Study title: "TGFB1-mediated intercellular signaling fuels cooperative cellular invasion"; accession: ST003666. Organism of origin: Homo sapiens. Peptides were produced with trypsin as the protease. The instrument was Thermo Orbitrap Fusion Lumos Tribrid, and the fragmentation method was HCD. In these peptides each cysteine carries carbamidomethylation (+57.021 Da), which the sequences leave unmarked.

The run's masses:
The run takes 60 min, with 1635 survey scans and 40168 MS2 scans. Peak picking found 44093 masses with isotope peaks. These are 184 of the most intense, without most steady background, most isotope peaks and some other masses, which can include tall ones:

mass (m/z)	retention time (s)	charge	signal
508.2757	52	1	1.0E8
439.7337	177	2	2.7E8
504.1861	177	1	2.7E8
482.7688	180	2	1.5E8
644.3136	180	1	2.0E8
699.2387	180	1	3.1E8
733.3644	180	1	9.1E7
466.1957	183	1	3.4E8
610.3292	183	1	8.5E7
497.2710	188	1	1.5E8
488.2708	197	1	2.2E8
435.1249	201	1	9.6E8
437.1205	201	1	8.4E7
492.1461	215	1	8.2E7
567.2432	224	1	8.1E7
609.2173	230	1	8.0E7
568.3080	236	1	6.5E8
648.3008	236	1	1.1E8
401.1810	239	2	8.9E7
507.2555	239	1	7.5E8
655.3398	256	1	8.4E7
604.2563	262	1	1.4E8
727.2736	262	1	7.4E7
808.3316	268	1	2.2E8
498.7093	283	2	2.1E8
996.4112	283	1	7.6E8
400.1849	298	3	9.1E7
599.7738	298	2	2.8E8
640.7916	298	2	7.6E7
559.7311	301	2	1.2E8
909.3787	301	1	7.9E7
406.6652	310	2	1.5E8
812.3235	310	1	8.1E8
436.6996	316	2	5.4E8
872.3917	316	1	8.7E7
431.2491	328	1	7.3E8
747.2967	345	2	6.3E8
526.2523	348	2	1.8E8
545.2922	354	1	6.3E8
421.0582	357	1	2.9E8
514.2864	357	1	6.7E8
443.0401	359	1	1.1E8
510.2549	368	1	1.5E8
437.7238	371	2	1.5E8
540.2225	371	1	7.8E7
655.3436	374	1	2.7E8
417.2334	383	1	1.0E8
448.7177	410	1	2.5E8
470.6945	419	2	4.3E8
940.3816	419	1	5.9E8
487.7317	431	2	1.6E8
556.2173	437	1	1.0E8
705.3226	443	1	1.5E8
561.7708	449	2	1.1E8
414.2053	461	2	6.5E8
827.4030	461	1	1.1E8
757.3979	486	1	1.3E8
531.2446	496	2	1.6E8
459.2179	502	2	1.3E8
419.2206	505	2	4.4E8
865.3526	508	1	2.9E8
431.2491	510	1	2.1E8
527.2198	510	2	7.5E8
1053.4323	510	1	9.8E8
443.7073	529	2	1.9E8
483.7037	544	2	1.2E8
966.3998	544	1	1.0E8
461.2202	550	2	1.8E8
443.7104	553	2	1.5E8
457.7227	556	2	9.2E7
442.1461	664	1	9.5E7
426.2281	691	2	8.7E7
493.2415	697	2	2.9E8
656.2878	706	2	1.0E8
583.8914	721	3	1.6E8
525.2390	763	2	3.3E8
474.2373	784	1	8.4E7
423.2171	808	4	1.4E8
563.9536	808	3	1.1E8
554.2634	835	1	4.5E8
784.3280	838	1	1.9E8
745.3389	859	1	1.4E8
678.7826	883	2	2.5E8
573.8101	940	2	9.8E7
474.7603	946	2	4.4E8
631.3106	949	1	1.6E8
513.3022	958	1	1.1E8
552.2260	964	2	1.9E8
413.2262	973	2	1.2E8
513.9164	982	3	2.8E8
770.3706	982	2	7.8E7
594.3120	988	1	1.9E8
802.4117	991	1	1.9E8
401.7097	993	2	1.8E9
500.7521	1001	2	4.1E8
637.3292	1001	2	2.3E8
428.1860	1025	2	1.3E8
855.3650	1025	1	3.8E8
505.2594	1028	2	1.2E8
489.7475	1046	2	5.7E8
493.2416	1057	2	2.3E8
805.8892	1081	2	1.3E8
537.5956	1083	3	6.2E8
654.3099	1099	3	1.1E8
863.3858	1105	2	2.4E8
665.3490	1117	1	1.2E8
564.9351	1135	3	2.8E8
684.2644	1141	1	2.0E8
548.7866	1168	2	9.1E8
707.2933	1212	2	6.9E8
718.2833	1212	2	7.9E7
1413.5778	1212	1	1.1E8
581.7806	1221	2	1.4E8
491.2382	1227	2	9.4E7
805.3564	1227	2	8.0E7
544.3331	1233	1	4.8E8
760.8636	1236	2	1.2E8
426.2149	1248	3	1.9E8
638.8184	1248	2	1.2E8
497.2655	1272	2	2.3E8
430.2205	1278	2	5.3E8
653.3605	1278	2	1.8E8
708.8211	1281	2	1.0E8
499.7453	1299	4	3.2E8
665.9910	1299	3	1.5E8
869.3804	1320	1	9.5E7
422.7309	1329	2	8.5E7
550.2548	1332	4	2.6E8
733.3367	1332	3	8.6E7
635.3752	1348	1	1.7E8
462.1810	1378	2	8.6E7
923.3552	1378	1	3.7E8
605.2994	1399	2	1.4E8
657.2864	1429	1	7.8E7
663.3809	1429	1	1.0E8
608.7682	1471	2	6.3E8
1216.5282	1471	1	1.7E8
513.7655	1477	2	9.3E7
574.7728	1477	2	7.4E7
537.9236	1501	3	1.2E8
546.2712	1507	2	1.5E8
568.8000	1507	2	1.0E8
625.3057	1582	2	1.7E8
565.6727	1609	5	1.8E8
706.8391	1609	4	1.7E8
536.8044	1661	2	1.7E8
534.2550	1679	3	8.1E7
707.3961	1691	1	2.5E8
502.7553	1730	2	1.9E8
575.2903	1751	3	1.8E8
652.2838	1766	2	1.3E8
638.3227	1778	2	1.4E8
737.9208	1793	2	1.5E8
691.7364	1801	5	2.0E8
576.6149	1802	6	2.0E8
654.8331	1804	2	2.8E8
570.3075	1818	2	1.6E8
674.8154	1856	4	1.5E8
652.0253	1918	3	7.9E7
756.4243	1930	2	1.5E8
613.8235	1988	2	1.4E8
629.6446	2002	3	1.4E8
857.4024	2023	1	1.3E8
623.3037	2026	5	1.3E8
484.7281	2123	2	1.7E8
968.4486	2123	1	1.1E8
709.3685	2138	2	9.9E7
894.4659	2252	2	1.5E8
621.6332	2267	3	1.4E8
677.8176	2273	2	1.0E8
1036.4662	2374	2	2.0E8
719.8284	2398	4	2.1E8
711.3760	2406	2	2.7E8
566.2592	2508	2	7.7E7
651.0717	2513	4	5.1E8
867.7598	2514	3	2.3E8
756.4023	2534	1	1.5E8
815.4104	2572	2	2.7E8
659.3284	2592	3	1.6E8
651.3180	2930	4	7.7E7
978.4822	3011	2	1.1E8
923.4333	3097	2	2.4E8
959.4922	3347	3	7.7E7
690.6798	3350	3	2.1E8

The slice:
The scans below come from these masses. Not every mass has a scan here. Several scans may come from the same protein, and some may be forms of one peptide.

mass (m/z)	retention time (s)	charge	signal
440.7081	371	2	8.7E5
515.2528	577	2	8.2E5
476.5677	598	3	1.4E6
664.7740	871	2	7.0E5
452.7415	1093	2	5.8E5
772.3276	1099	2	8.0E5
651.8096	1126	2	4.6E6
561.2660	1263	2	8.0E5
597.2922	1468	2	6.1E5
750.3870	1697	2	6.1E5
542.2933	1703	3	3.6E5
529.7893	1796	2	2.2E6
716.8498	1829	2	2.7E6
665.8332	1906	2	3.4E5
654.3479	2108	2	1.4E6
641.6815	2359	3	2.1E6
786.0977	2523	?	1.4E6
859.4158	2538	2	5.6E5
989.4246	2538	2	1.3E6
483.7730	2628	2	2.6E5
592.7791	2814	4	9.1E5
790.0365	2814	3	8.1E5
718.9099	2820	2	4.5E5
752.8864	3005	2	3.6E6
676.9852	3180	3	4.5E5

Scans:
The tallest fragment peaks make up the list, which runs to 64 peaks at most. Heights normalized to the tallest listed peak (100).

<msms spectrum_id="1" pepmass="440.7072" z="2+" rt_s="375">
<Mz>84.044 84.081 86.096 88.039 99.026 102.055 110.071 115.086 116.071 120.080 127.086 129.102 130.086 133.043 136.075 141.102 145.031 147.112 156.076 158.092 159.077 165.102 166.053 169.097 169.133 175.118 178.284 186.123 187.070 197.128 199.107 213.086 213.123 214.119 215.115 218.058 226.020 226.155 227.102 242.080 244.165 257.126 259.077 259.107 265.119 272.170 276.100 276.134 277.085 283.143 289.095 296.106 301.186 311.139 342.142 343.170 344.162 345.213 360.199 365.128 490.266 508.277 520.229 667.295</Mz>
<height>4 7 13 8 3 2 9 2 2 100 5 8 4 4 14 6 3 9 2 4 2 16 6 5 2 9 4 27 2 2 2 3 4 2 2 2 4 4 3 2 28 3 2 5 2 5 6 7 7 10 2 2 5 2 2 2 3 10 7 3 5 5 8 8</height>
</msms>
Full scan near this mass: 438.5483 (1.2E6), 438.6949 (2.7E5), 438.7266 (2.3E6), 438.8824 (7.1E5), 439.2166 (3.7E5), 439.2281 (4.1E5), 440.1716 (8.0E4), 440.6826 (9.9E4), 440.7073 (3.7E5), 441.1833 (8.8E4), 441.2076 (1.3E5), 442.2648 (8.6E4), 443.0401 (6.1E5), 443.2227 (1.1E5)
Labelled peaks:
120.080,immonium F
186.123,a2
175.118,y1
520.229,y5
667.295,y6
360.199,y4
133.043,immonium C(cam)
158.092,y1-NH3
365.128,int. FCG
344.162,b3-NH3
214.119,b2
343.170,y4-NH3
289.095,int. CGA
215.115,y2-NH3
Top hit: NVFCGAGR (about even)
From: Follistatin-related protein 1 (FSTL1, Q12841), if the peptide is right

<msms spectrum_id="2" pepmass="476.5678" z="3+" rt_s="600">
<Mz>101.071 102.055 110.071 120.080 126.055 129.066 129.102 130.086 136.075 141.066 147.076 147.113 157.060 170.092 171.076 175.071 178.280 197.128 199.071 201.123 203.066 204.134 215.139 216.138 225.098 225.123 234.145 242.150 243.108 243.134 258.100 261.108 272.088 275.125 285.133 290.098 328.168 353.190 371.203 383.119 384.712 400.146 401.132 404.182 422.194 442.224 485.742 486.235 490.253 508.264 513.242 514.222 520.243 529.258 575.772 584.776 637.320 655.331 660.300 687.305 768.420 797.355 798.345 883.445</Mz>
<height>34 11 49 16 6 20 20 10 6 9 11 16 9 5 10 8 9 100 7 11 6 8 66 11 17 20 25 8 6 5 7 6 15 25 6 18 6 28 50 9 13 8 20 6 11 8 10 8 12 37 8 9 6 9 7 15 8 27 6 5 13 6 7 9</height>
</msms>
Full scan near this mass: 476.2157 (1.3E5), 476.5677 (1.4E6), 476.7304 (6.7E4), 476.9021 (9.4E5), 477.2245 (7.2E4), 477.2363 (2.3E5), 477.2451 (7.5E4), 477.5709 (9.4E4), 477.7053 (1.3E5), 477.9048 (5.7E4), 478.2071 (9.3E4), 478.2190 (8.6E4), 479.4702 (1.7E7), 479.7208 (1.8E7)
Labelled peaks:
215.139,a2
371.203,y3
110.071,immonium H
508.264,y4
101.071,immonium Q
353.190,y3-H2O
655.331,y5
234.145,y2
275.125,int. HH
129.102,y1-H2O
225.123,b2-H2O
290.098,int. SSD
225.098,int. HS
120.080,immonium F
147.113,y1
584.776,y10-NH3^2+
272.088,int. SSD-H2O
384.712,y6^2+
768.420,y6
490.253,y4-H2O
147.076,int. SS-CO
102.055,a1
422.194,int. FHH
485.742,y8^2+
130.086,y1-NH3
157.060,int. SS-H2O
529.258,b9^2+
883.445,y7
637.320,y5-H2O
442.224,y7^2+
175.071,int. SS
242.150,int. LQ
203.066,int. SD
285.133,int. FH
328.168,y5^2+
520.243,b9-H2O^2+
243.134,b2
Top hit: ELQSSDLFHHSK (almost certain)
From: Procollagen-lysine,2-oxoglutarate 5-dioxygenase 1 (PLOD1, Q02809)

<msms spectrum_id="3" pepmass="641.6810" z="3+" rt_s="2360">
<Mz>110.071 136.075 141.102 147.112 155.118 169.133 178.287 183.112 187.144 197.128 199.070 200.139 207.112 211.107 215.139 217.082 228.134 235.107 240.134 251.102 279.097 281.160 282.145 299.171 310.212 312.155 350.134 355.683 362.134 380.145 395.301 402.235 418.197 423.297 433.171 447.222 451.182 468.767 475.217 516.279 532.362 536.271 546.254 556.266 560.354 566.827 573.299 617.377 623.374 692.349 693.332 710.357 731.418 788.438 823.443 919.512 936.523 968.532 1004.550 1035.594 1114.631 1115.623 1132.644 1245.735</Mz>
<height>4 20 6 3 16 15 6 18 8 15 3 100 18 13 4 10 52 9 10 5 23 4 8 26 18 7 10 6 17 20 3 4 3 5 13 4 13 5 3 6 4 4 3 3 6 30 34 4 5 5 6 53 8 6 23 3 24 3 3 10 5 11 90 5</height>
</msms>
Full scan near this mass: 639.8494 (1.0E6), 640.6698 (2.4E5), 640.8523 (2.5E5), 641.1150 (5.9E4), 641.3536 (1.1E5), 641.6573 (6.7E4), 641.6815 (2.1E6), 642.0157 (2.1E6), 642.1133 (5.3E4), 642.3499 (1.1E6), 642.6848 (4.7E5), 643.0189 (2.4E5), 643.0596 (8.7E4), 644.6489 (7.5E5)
Labelled peaks:
200.139,a2
1132.644,y11
710.357,y7
228.134,b2
573.299,y6
566.827,y11^2+
299.171,b3
936.523,y9
279.097,int. YD
823.443,y8
380.145,int. YDT
136.075,immonium Y
207.112,int. AY-CO
310.212,int. LPV
362.134,int. YDT-H2O
197.128,int. PV
169.133,int. PV-CO
451.182,int. AYDT
211.107,b2-NH3
1115.623,y11-NH3
217.082,int. DT
350.134,int. AYD
1035.594,y10
235.107,int. AY
187.144,int. TL-CO
282.145,b3-NH3
355.683,y7^2+
516.279,y5
560.354,int. PVLIH
693.332,y7-NH3
692.349,y7-H2O
468.767,y9^2+
1114.631,y11-H2O
423.297,int. LPVL
623.374,y12^2+
1245.735,y12
251.102,int. YD-CO
402.235,y4
281.160,b3-H2O
110.071,immonium H
617.377,int. PVLIHG
215.139,int. TL
147.112,y1
199.070,int. DT-H2O
Top hit: NLAYDTLPVLIHGNGPTK (almost certain)
From: Procollagen-lysine,2-oxoglutarate 5-dioxygenase 1 (PLOD1, Q02809)

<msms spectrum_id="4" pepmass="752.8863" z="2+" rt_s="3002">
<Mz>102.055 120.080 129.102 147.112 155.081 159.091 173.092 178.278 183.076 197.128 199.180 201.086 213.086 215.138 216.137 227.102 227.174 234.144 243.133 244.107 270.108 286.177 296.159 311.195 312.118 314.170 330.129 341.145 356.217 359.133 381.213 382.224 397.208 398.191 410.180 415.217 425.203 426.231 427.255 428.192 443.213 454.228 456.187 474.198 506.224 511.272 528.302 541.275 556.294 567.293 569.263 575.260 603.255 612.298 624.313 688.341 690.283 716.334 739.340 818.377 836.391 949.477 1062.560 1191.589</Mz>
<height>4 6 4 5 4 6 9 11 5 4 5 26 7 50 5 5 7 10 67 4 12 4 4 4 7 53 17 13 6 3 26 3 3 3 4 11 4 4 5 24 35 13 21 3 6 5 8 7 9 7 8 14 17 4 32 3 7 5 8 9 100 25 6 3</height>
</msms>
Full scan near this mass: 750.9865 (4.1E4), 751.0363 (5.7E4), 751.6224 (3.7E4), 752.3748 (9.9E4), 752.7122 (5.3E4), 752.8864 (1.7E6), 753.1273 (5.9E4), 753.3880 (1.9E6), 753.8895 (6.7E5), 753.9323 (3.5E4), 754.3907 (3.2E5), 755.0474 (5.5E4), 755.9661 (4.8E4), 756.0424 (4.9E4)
Labelled peaks:
836.391,y7
243.133,b2
314.170,b3
215.138,a2
443.213,b4
624.313,y5
201.086,int. EA
381.213,y3
949.477,y8
456.187,int. PDGW
330.129,int. EAE
603.255,int. PDGWF
270.108,int. PDG
415.217,a4
234.144,y2
173.092,int. EA-CO
818.377,y7-H2O
556.294,b5
739.340,y6
528.302,a5
213.086,int. PD
312.118,int. EAE-H2O
227.174,int. II
567.293,y4
690.283,int. PDGWFS
1062.560,y9
356.217,int. EII
120.080,immonium F
159.091,immonium W
427.255,int. AEII
199.180,int. II-CO
147.112,y1
183.076,int. EA-H2O
244.107,int. GW
425.203,b4-H2O
129.102,y1-H2O
286.177,a3
102.055,immonium E
296.159,b3-H2O
359.133,int. DGW
Top hit: LEAEIIPDGWFSK (almost certain)
From: Follistatin-related protein 1 (FSTL1, Q12841)

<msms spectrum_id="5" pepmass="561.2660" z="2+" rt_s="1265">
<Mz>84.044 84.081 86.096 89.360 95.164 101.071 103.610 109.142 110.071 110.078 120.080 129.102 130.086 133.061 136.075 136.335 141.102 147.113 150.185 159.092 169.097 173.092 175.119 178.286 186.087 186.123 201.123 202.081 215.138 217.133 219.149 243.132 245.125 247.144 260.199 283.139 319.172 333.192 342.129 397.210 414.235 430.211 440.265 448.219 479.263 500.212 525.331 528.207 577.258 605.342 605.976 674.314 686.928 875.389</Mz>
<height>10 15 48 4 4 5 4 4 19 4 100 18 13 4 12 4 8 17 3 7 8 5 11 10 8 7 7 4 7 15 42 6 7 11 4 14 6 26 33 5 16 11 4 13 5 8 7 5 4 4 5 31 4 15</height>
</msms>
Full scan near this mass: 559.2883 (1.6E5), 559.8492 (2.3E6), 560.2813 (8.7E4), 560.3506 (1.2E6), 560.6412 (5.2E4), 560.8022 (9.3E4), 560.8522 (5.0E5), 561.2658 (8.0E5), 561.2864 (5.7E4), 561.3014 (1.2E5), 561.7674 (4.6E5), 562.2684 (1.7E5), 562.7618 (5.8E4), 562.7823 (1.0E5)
Labelled peaks:
120.080,immonium F
219.149,a2
342.129,int. PED
674.314,b6
333.192,y2
129.102,y1-H2O
147.113,y1
875.389,y7
84.081,immonium K-NH3
130.086,y1-NH3
448.219,b4
430.211,b4-H2O
247.144,b2
84.044,immonium E-H2O
159.092,immonium W
528.207,int. PEDW
577.258,y4
202.081,int. SN
Top hit: VFSNPEDWK (almost certain)
From: Procollagen-lysine,2-oxoglutarate 5-dioxygenase 1 (PLOD1, Q02809)

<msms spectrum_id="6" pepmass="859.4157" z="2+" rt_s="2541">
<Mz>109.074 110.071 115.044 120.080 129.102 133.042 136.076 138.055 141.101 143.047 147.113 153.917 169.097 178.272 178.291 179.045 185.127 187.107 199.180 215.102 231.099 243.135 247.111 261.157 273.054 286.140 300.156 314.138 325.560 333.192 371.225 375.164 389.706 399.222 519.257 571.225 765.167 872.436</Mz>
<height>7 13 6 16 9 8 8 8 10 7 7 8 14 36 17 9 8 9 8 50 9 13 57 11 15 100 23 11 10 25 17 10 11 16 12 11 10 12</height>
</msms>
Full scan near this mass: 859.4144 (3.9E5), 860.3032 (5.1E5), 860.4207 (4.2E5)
Labelled peaks:
286.140,b3
215.102,b2
333.192,y2
300.156,int. DAL
399.222,b4
519.257,y4
187.107,a2
129.102,y1-H2O
147.113,y1
Top hit: VDALIELSDENADWK (highly likely)
From: Follistatin-related protein 1 (FSTL1, Q12841)

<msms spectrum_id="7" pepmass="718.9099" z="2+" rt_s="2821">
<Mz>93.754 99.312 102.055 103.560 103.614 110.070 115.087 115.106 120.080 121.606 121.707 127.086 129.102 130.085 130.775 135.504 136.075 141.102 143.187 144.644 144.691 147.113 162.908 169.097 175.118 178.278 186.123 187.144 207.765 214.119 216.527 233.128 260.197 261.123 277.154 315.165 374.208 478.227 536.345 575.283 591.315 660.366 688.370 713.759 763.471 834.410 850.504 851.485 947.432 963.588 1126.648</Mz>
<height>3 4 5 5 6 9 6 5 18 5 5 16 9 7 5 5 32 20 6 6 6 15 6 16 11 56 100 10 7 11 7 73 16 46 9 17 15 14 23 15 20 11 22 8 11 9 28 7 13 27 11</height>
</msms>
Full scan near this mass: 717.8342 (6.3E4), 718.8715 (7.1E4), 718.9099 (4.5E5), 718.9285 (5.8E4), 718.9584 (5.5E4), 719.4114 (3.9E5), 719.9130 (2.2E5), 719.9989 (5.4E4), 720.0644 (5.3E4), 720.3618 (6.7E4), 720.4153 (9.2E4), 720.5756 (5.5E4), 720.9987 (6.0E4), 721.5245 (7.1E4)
Labelled peaks:
186.123,a2
136.075,immonium Y
850.504,y7
963.588,y8
536.345,y4
688.370,int. PYISNI
315.165,int. ISN
260.197,y2
147.113,y1
374.208,int. PYI
575.283,int. PYISN
478.227,int. YISN
214.119,b2
1126.648,y9
763.471,y6
129.102,y1-H2O
130.085,y1-NH3
Top hit: NVPYISNIYLIK (almost certain)
From: Procollagen-lysine,2-oxoglutarate 5-dioxygenase 1 (PLOD1, Q02809)

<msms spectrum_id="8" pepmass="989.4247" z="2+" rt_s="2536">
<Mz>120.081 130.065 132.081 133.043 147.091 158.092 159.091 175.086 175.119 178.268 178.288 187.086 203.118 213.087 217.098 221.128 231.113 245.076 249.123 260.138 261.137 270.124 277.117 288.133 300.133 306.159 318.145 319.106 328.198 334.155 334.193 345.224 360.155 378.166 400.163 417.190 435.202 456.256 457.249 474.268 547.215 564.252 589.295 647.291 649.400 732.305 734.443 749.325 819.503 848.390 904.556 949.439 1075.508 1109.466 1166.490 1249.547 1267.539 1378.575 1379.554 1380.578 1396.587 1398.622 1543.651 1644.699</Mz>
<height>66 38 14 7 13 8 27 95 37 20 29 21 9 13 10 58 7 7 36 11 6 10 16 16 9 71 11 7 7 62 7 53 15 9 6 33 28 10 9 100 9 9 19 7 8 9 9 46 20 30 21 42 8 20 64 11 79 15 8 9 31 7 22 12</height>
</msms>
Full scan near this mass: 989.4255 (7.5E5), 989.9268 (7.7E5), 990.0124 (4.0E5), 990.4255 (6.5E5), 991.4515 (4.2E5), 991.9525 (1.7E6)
Labelled peaks:
474.268,y4
1267.539,y11
306.159,a2
120.081,immonium F
1166.490,y10
334.155,b2
221.128,int. TF-CO
345.224,y3
749.325,y6
949.439,y8
175.119,y1
249.123,int. TF
417.190,b3-H2O
1396.587,y12
848.390,y7
435.202,b3
159.091,immonium W
1543.651,y13
1109.466,y9
589.295,y5
277.117,int. FE
288.133,int. WT
360.155,int. TFE-H2O
1378.575,y12-H2O
1644.699,y14
260.138,int. WT-CO
456.256,y4-H2O
270.124,int. WT-H2O
378.166,int. TFE
732.305,y6-NH3
1379.554,y12-NH3
158.092,y1-NH3
133.043,immonium C(cam)
328.198,y3-NH3
319.106,int. TGC
245.076,int. DE
231.113,int. TF-H2O
Top hit: FWTFETGCTVCDEGLR (almost certain)
From: Procollagen-lysine,2-oxoglutarate 5-dioxygenase 1 (PLOD1, Q02809)

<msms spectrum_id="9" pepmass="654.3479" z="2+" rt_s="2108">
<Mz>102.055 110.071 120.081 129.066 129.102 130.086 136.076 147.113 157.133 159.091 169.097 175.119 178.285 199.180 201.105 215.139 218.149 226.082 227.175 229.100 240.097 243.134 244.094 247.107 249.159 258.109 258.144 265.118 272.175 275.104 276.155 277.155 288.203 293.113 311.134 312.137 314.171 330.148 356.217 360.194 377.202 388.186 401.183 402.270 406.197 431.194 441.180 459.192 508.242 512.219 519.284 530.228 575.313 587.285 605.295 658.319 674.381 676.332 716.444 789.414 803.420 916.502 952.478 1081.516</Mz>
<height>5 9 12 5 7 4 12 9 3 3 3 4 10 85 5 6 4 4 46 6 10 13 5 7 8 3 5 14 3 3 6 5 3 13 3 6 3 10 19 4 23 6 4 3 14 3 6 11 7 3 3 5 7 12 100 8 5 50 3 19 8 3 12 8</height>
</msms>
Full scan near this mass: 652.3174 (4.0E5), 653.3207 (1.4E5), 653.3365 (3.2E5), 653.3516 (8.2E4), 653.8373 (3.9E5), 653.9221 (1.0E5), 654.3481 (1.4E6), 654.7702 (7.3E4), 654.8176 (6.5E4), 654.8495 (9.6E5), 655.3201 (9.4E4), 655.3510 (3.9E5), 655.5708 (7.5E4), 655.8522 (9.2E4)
Labelled peaks:
605.295,y5
199.180,a2
676.332,y6
227.175,b2
377.202,y3
789.414,y7
356.217,b3
265.118,int. EY-CO
406.197,int. LEY
293.113,int. EY
243.134,int. LE
952.478,y8
587.285,y5-H2O
136.076,immonium Y
459.192,int. PMTE
330.148,int. PMT
147.113,y1
658.319,y6-H2O
249.159,int. YI-CO
1081.516,y9
508.242,y4
129.102,y1-H2O
388.186,int. LEY-H2O
229.100,int. PM
215.139,int. LE-CO
312.137,int. PMT-H2O
276.155,y2
201.105,int. PM-CO
258.144,y2-H2O
102.055,immonium E
277.155,int. YI
401.183,int. APMT
130.086,y1-NH3
519.284,b4
275.104,int. EY-H2O
169.097,int. AP
Top hit: LLEYIAPMTEK (almost certain)
From: Procollagen-lysine,2-oxoglutarate 5-dioxygenase 1 (PLOD1, Q02809)

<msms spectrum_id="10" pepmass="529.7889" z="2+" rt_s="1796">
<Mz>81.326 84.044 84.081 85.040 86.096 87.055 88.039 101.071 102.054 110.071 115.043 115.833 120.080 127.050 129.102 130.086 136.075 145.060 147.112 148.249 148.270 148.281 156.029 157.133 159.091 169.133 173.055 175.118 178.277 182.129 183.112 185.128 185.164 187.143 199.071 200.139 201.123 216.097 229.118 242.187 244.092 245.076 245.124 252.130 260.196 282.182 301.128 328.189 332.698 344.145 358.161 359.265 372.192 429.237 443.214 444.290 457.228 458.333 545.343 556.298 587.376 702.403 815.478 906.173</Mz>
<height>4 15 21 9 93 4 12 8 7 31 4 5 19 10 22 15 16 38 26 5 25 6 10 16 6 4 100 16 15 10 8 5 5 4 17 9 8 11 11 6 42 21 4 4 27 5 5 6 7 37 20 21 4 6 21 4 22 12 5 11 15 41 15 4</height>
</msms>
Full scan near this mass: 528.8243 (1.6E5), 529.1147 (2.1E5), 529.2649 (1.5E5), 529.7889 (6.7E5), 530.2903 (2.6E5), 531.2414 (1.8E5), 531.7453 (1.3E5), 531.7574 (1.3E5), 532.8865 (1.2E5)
Labelled peaks:
173.055,b2
86.096,immonium L/I
244.092,b3
702.403,y6
145.060,a2
344.145,int. DEV
260.196,y2
147.112,y1
129.102,y1-H2O
457.228,int. LDEV
443.214,int. DEVV
359.265,y3
245.076,int. DE
84.081,immonium K-NH3
358.161,int. LDE
157.133,int. AL-CO
587.376,y5
130.086,y1-NH3
84.044,immonium E-H2O
815.478,y7
88.039,a1
458.333,y4
229.118,int. LD
216.097,a3
201.123,int. LD-CO
102.054,immonium E
328.189,int. EVV
242.187,y2-H2O
185.128,int. AL
Top hit: DGALDEVVLK (almost certain)
From: Procollagen-lysine,2-oxoglutarate 5-dioxygenase 1 (PLOD1, Q02809)

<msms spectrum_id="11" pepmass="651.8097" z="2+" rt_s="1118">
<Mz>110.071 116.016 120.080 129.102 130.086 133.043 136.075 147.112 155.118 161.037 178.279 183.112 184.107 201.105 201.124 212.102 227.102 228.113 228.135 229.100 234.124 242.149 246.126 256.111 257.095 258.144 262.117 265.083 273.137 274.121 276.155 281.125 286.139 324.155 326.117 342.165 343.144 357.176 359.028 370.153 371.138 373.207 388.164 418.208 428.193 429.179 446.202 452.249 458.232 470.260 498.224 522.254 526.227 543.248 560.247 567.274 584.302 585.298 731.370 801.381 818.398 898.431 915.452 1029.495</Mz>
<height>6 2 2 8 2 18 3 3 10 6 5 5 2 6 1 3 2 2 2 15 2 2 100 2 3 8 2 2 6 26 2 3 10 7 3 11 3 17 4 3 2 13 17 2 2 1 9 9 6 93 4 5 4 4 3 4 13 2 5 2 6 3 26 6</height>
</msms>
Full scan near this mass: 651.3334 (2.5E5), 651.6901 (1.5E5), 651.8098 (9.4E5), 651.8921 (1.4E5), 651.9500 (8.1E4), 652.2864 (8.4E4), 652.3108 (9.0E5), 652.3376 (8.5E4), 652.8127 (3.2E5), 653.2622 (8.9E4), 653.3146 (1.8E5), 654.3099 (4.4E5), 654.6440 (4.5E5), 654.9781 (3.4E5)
Labelled peaks:
246.126,a2
470.260,y4
274.121,b2
915.452,y8
133.043,a1
388.164,b3
373.207,y3
584.302,y5
446.202,int. NPSF
452.249,y4-H2O
129.102,y1-H2O
258.144,y2-H2O
324.155,int. PPE
818.398,y7
1029.495,y9
458.232,y8^2+
731.370,y6
567.274,y5-NH3
898.431,y8-NH3
370.153,b3-H2O
147.112,y1
212.102,int. NP
371.138,b3-NH3
120.080,immonium F
256.111,b2-H2O
276.155,y2
234.124,int. FN-CO
130.086,y1-NH3
227.102,int. PE
228.135,int. LN
262.117,int. FN
184.107,int. NP-CO
801.381,y7-NH3
Top hit: CLNPSFNPPEK (almost certain)
From: Follistatin-related protein 1 (FSTL1, Q12841)

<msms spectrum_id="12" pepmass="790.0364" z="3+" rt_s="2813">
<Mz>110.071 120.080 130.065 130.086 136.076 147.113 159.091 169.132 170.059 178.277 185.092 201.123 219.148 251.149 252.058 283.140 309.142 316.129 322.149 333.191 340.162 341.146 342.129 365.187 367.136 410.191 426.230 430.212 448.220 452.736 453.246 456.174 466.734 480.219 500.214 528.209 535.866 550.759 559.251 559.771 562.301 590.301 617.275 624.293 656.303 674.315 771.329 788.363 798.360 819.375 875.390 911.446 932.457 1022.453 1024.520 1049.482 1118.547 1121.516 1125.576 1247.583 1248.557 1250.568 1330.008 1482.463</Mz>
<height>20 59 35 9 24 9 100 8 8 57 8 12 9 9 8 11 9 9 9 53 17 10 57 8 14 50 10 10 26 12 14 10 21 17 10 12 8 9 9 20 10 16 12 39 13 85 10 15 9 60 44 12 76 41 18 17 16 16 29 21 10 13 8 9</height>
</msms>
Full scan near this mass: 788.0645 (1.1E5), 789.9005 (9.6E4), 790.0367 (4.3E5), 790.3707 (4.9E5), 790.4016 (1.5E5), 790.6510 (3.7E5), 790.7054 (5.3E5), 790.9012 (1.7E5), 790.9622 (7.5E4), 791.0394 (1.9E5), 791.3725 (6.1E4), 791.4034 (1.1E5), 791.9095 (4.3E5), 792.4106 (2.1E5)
Relative to scan 5, this peptide measures about 1246.57 Da heavier. Recurring here: scan 5's y1, y2 and y7.
Labelled peaks:
159.091,immonium W
674.315,y5
932.457,b8
819.375,b7
120.080,immonium F
342.129,int. PED
333.191,y2
410.191,b7^2+
875.390,y7
1022.453,y8
624.293,b10^2+
448.220,y3
466.734,b8^2+
1247.583,b10
559.771,b9^2+
110.071,immonium H
340.162,b3
480.219,int. LHND
590.301,b5
1118.547,b9
1121.516,y9
788.363,y6
453.246,b4
367.136,int. HND
656.303,y5-H2O
1250.568,y10
528.209,int. PEDW
617.275,y10-NH3^2+
771.329,y6-NH3
430.212,y3-H2O
341.146,int. NPE
456.174,int. NPED
316.129,int. WE
559.251,y4-H2O
130.086,y1-NH3
322.149,b3-H2O
251.149,int. HL
147.113,y1
185.092,b2-H2O
Top hit: TTHLHNDLWEVFSNPEDWK (almost certain)
From: Procollagen-lysine,2-oxoglutarate 5-dioxygenase 1 (PLOD1, Q02809)

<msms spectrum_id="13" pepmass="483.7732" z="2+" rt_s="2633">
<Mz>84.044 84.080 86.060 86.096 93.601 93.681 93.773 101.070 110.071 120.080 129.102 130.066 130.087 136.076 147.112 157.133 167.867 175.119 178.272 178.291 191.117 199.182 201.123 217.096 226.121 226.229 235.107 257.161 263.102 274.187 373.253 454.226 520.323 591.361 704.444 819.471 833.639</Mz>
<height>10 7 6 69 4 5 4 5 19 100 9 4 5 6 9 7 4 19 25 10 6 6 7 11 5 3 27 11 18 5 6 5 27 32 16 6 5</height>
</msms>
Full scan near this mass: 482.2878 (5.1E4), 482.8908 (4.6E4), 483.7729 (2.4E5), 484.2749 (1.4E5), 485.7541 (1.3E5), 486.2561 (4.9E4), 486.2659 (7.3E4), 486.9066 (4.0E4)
Labelled peaks:
120.080,immonium F
86.096,immonium L/I
591.361,y5
235.107,a2
520.323,y4
175.119,y1
263.102,b2
704.444,y6
257.161,y2-NH3
819.471,y7
373.253,y3
274.187,y2
Top hit: FDLAFVVR (almost certain)
From: Procollagen-lysine,2-oxoglutarate 5-dioxygenase 1 (PLOD1, Q02809)

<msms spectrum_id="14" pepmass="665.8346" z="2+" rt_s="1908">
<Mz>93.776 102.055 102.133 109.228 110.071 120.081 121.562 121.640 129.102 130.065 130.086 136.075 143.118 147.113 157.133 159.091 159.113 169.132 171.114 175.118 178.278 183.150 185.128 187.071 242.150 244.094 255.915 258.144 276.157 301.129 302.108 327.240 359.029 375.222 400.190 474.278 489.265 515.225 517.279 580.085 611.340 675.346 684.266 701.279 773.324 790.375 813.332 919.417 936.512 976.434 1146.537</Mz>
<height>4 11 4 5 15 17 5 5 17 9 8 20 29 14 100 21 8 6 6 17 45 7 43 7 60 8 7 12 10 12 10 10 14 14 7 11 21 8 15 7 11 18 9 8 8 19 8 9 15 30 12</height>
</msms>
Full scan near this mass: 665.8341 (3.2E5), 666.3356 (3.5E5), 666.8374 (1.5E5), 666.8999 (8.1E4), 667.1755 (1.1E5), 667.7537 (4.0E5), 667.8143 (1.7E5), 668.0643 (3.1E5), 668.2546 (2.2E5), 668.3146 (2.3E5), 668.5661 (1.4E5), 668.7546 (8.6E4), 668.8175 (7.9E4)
Labelled peaks:
157.133,a2
242.150,b3
185.128,b2
976.434,y8
143.118,int. LG-CO
489.265,y4
159.091,immonium W
790.375,y6
675.346,y5
129.102,y1-H2O
375.222,y3
147.113,y1
301.129,int. WN
1146.537,y10
258.144,y2-H2O
102.055,immonium E
276.157,y2
919.417,y7
130.086,y1-NH3
515.225,int. DWNV
187.071,int. GE
171.114,int. LG
Top hit: ALGLGEDWNVEK (almost certain)
From: Procollagen-lysine,2-oxoglutarate 5-dioxygenase 1 (PLOD1, Q02809)

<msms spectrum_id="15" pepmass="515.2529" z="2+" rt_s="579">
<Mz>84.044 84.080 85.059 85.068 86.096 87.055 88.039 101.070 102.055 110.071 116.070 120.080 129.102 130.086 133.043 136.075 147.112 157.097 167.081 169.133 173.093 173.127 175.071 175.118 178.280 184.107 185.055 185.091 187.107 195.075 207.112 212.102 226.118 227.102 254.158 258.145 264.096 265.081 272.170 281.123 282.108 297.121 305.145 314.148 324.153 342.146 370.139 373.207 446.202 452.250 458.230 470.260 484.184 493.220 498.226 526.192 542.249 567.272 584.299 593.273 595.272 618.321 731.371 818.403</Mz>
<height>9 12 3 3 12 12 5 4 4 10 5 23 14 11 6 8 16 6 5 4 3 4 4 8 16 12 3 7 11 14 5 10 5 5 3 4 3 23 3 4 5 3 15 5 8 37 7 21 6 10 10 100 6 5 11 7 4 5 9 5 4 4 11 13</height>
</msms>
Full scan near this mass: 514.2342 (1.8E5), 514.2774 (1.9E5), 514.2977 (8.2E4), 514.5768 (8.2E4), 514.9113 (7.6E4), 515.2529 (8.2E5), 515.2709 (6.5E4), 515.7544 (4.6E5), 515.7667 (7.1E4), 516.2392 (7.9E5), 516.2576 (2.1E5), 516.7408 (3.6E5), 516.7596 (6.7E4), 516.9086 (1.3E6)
Against scan 11, this peptide measures about 273.11 Da lighter. Shared peaks include scan 11's y1, y3, y4, y5, y6, y7 and y8^2+.
Labelled peaks:
470.260,y4
120.080,immonium F
373.207,y3
147.112,y1
195.075,b2-NH3
129.102,y1-H2O
818.403,y7
184.107,a2
87.055,a1
84.080,immonium K-NH3
731.371,y6
130.086,y1-NH3
458.230,y8^2+
212.102,b2
452.250,y4-H2O
84.044,immonium E-H2O
584.299,y5
324.153,int. PPE
185.091,int. PS
157.097,int. PS-CO
446.202,b4
282.108,b3-NH3
567.272,y5-NH3
167.081,int. PS-H2O
227.102,int. PE
258.145,y2-H2O
102.055,immonium E
281.123,b3-H2O
Top hit: NPSFNPPEK (almost certain)
From: Follistatin-related protein 1 (FSTL1, Q12841)

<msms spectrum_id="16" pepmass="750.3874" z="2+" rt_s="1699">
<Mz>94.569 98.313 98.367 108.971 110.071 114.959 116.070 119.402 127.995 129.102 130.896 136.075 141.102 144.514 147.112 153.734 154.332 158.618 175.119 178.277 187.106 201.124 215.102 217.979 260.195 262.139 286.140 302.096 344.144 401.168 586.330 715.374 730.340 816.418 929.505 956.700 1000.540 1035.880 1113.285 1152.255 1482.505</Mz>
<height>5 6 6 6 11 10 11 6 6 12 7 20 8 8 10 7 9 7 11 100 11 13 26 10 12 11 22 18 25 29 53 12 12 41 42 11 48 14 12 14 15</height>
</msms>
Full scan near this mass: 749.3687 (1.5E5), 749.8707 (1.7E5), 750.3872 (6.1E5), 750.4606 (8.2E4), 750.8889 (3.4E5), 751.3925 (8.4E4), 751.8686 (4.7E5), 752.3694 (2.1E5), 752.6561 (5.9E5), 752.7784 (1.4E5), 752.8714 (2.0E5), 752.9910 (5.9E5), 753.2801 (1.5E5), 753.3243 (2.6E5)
Labelled peaks:
586.330,y5
1000.540,y9
929.505,y8
816.418,y7
401.168,b4
215.102,b2
286.140,b3
302.096,int. DAD
201.124,int. SL
715.374,y6
187.106,a2
175.119,y1
Top hit: VDADVALTEPNSLR (almost certain)
From: Procollagen-lysine,2-oxoglutarate 5-dioxygenase 1 (PLOD1, Q02809)

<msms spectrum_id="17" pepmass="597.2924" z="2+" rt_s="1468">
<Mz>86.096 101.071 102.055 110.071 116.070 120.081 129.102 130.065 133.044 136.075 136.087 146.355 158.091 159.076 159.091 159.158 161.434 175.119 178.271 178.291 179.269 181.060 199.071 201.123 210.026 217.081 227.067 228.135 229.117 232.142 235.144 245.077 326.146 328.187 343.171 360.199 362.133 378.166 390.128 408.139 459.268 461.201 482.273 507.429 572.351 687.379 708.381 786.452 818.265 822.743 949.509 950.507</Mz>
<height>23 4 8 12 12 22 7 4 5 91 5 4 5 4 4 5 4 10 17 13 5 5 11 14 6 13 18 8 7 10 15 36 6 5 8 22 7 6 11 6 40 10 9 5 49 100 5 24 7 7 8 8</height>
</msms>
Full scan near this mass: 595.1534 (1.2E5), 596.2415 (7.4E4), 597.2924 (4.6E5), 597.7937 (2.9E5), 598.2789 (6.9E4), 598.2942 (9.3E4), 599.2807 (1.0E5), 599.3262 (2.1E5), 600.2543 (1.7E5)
Labelled peaks:
687.379,y6
136.075,immonium Y
572.351,y5
459.268,y4
245.077,b2
786.452,y7
86.096,immonium L/I
360.199,y3
227.067,b2-H2O
201.123,int. DI-CO
217.081,a2
390.128,b3-H2O
175.119,y1
232.142,y2
343.171,y3-NH3
102.055,a1
950.507,y8 13C
228.135,int. VQ
949.509,y8
229.117,int. DI
408.139,b3
378.166,int. DYV
328.187,int. VDI
158.091,y1-NH3
101.071,immonium Q
Top hit: EDYVDIVQGR (almost certain)
From: Procollagen-lysine,2-oxoglutarate 5-dioxygenase 1 (PLOD1, Q02809)

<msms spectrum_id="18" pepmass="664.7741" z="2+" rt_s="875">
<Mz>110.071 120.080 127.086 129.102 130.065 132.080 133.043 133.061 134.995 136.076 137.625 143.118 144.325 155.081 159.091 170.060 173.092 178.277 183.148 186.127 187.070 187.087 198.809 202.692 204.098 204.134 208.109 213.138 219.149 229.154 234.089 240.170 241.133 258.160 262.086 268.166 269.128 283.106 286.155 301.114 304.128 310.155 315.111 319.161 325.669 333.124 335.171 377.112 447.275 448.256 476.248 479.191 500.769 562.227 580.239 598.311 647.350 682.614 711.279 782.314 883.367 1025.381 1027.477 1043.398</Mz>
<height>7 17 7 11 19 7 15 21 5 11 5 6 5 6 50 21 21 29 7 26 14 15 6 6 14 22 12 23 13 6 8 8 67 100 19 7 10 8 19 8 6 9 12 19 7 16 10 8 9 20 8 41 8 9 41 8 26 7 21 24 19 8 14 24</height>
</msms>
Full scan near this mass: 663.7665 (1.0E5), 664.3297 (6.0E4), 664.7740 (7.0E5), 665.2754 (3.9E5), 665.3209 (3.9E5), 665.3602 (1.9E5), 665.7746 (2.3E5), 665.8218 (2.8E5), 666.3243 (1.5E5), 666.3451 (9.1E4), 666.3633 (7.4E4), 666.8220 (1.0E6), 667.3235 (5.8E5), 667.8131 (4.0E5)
Labelled peaks:
258.160,a2
159.091,immonium W
479.191,y4
580.239,y5
782.314,y7
1043.398,y9
204.134,y2
711.279,y6
883.367,y8
319.161,y3
286.155,b2
333.124,int. CTA
133.043,immonium C(cam)
315.111,int. CTA-H2O
129.102,y1-H2O
562.227,y5-H2O
1025.381,y9-H2O
377.112,int. TCD
Top hit: WVCTAMTCDGK (almost certain)
From: Follistatin-related protein 1 (FSTL1, Q12841)

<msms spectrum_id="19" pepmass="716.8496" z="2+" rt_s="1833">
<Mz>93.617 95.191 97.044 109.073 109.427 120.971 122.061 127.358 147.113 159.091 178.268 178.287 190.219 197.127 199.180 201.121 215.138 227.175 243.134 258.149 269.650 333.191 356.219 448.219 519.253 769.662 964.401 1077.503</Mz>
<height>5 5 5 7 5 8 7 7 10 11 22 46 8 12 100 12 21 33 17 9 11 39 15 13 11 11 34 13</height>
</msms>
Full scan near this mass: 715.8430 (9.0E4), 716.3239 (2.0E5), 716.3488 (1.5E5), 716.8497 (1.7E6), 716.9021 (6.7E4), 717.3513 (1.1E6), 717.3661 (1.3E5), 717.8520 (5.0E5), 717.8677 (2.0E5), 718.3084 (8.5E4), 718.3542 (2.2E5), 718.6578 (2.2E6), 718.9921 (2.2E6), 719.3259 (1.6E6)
Against scan 6, this peptide measures about 285.13 Da lighter. The peaks in common include that scan's y1, y2 and y4.
Labelled peaks:
199.180,a2
333.191,y2
964.401,y8
227.175,b2
215.138,int. IE-CO
243.134,int. IE
356.219,b3
448.219,y3
201.121,int. LS
159.091,immonium W
519.253,y4
147.113,y1
Top hit: LIELSDENADWK (almost certain)
From: Follistatin-related protein 1 (FSTL1, Q12841)

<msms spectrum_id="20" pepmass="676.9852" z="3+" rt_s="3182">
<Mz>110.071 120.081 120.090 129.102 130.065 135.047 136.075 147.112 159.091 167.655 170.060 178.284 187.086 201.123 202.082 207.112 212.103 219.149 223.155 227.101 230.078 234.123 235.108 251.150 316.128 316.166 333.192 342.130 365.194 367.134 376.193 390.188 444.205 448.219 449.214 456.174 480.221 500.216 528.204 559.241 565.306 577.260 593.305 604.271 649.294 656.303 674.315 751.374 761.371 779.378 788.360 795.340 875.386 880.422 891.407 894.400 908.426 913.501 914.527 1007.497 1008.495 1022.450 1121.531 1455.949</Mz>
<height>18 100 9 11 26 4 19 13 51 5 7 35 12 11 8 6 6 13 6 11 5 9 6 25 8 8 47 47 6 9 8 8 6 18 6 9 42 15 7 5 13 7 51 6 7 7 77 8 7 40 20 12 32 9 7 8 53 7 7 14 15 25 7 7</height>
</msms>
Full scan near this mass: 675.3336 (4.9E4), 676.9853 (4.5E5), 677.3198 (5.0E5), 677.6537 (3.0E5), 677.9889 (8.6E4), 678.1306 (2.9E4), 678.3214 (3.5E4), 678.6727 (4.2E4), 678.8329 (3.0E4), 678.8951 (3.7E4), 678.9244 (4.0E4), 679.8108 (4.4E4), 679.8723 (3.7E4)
Against scan 12, this peptide measures about 339.15 Da lighter. The peaks in common include scan 12's y1, y2, y3, y5, y6, y7, y8 and y9. Moved by the same mass, divided by the ion's charge: that scan's b5 to 251.150 (b2 here), b7 to 480.221 (b4 here), b8 to 593.305 (b5 here), b9 to 779.378 (b6 here), b9^2+ to 390.188 (b6^2+ here).
Labelled peaks:
120.081,immonium F
674.315,y5
908.426,b7
593.305,b5
159.091,immonium W
333.192,y2
342.130,int. PED
480.221,b4
779.378,b6
875.386,y7
251.150,b2
1022.450,y8
788.360,y6
448.219,y3
110.071,immonium H
1008.495,b8 13C
1007.497,b8
565.306,a5
147.112,y1
129.102,y1-H2O
227.101,int. PE
456.174,int. NPED
367.134,int. HND
316.128,int. WE
390.188,b6^2+
316.166,y2-NH3
202.082,int. SN
577.260,y4
1121.531,y9
891.407,b7-NH3
761.371,b6-H2O
656.303,y5-H2O
207.112,int. FS-CO
223.155,a2
365.194,b3
235.108,int. FS
212.103,int. NP
230.078,int. ND
Top hit: LHNDLWEVFSNPEDWK (almost certain)
From: Procollagen-lysine,2-oxoglutarate 5-dioxygenase 1 (PLOD1, Q02809)

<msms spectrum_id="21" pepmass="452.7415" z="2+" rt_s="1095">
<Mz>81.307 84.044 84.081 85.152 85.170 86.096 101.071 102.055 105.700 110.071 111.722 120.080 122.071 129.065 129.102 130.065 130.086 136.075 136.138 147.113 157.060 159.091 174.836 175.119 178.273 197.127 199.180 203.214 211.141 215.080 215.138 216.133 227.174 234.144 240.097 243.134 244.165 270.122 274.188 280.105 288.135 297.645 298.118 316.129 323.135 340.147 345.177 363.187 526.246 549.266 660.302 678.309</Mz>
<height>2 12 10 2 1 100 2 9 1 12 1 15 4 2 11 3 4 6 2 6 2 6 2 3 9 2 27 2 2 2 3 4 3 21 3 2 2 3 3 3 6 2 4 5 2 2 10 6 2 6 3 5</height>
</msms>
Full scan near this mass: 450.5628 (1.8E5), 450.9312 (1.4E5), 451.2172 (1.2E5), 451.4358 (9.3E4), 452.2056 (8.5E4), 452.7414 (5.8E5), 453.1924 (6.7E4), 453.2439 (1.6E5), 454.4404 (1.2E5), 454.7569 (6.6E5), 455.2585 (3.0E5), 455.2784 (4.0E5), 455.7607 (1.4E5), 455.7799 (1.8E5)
Labelled peaks:
86.096,immonium L/I
199.180,a2
234.144,y2
84.044,immonium E-H2O
129.102,y1-H2O
345.177,y3-H2O
84.081,immonium K-NH3
102.055,immonium E
549.266,y4
159.091,immonium W
147.113,y1
363.187,y3
288.135,int. EW-CO
316.129,int. EW
678.309,y5
298.118,int. EW-H2O
216.133,y2-H2O
130.086,y1-NH3
227.174,b2
215.138,int. LE-CO
660.302,y5-H2O
243.134,int. LE
Top hit: LLEWESK (almost certain)
From: Heterogeneous nuclear ribonucleoprotein L (HNRNPL, P14866)

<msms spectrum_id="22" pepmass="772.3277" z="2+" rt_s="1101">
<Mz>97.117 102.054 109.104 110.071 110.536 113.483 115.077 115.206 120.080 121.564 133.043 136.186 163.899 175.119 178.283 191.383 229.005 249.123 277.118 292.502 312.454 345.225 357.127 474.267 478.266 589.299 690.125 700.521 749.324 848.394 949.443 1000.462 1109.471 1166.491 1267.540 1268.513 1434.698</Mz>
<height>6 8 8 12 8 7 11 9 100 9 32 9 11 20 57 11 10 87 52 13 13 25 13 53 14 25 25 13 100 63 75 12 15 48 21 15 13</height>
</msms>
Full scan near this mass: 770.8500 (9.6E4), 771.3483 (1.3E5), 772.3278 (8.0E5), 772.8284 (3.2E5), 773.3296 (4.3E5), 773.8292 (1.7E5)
Compared with scan 8, this peptide measures about 434.19 Da lighter. Shared peaks include scan 8's y4, y5, y6, y7, y8, y9, y10 and y11.
Labelled peaks:
120.080,immonium F
749.324,y6
249.123,a2
949.443,y8
848.394,y7
474.267,y4
277.118,b2
1166.491,y10
133.043,immonium C(cam)
345.225,y3
589.299,y5
1267.540,y11
175.119,y1
1109.471,y9
102.054,immonium E
Top hit: FETGCTVCDEGLR (almost certain)
From: Procollagen-lysine,2-oxoglutarate 5-dioxygenase 1 (PLOD1, Q02809)

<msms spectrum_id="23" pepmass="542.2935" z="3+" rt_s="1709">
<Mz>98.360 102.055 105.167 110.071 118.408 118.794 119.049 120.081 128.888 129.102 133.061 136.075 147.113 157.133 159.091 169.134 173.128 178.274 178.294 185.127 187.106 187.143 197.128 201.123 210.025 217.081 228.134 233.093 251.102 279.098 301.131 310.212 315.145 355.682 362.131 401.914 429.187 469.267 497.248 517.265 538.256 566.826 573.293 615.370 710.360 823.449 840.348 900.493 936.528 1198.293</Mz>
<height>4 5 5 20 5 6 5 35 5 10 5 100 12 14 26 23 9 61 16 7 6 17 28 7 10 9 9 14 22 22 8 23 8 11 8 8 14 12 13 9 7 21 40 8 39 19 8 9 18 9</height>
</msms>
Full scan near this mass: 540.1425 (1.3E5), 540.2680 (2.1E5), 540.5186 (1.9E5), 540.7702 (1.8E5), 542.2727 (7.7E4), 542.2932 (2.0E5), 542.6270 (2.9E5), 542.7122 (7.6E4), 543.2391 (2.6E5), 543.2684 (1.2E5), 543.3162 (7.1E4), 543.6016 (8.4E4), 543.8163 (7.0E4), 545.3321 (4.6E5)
Relative to scan 3, the neutral mass is about 298.16 Da lighter. Shared peaks include that scan's y1, y6, y7, y7^2+, y8, y9 and y11^2+.
Labelled peaks:
136.075,immonium Y
573.293,y6
710.360,y7
197.128,int. PV
310.212,int. LPV
169.134,int. PV-CO
251.102,a2
279.098,b2
566.826,y11^2+
110.071,immonium H
823.449,y8
936.528,y9
147.113,y1
355.682,y7^2+
129.102,y1-H2O
217.081,int. DT
362.131,b3-H2O
Top hit: YDTLPVLIHGNGPTK (almost certain)
From: Procollagen-lysine,2-oxoglutarate 5-dioxygenase 1 (PLOD1, Q02809)

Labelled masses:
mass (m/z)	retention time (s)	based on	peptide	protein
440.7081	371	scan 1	NVFCGAGR (uncertain)	FSTL1, if the peptide is right
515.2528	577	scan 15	NPSFNPPEK	FSTL1
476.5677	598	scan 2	ELQSSDLFHHSK	PLOD1
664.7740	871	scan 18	WVCTAMTCDGK	FSTL1
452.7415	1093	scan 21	LLEWESK	HNRNPL
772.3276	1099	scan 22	FETGCTVCDEGLR	PLOD1
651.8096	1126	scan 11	CLNPSFNPPEK	FSTL1
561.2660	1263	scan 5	VFSNPEDWK	PLOD1
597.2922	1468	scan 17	EDYVDIVQGR	PLOD1
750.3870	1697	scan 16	VDADVALTEPNSLR	PLOD1
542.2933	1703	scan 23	YDTLPVLIHGNGPTK	PLOD1
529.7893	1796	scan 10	DGALDEVVLK	PLOD1
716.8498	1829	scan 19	LIELSDENADWK	FSTL1
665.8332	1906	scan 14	ALGLGEDWNVEK	PLOD1
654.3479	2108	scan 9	LLEYIAPMTEK	PLOD1
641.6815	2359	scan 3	NLAYDTLPVLIHGNGPTK	PLOD1
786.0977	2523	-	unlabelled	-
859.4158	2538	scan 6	VDALIELSDENADWK	FSTL1
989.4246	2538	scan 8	FWTFETGCTVCDEGLR	PLOD1
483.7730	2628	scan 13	FDLAFVVR	PLOD1
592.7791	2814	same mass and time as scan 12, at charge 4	TTHLHNDLWEVFSNPEDWK	PLOD1
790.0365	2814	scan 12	TTHLHNDLWEVFSNPEDWK	PLOD1
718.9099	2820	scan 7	NVPYISNIYLIK	PLOD1
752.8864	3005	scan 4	LEAEIIPDGWFSK	FSTL1
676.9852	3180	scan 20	LHNDLWEVFSNPEDWK	PLOD1

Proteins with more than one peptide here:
- Scans 2, 3, 5, 7, 8, 9, 10, 12, 13, 14, 16, 17, 20, 22 and 23: 15 peptides of Procollagen-lysine,2-oxoglutarate 5-dioxygenase 1 (PLOD1, Q02809). These scans cover residues 57-68, 211-220, 230-247, 260-275, 381-394, 432-441, 447-458, 465-476, 513-531, 616-626 and 637-644 of its 727 residues.
- Scans 4, 6, 11, 15, 18 and 19: 6 peptides of Follistatin-related protein 1 (FSTL1, Q12841). These scans cover residues 129-141, 198-212, 221-231 and 260-270 of its 308 residues. Scan 1 may belong here too.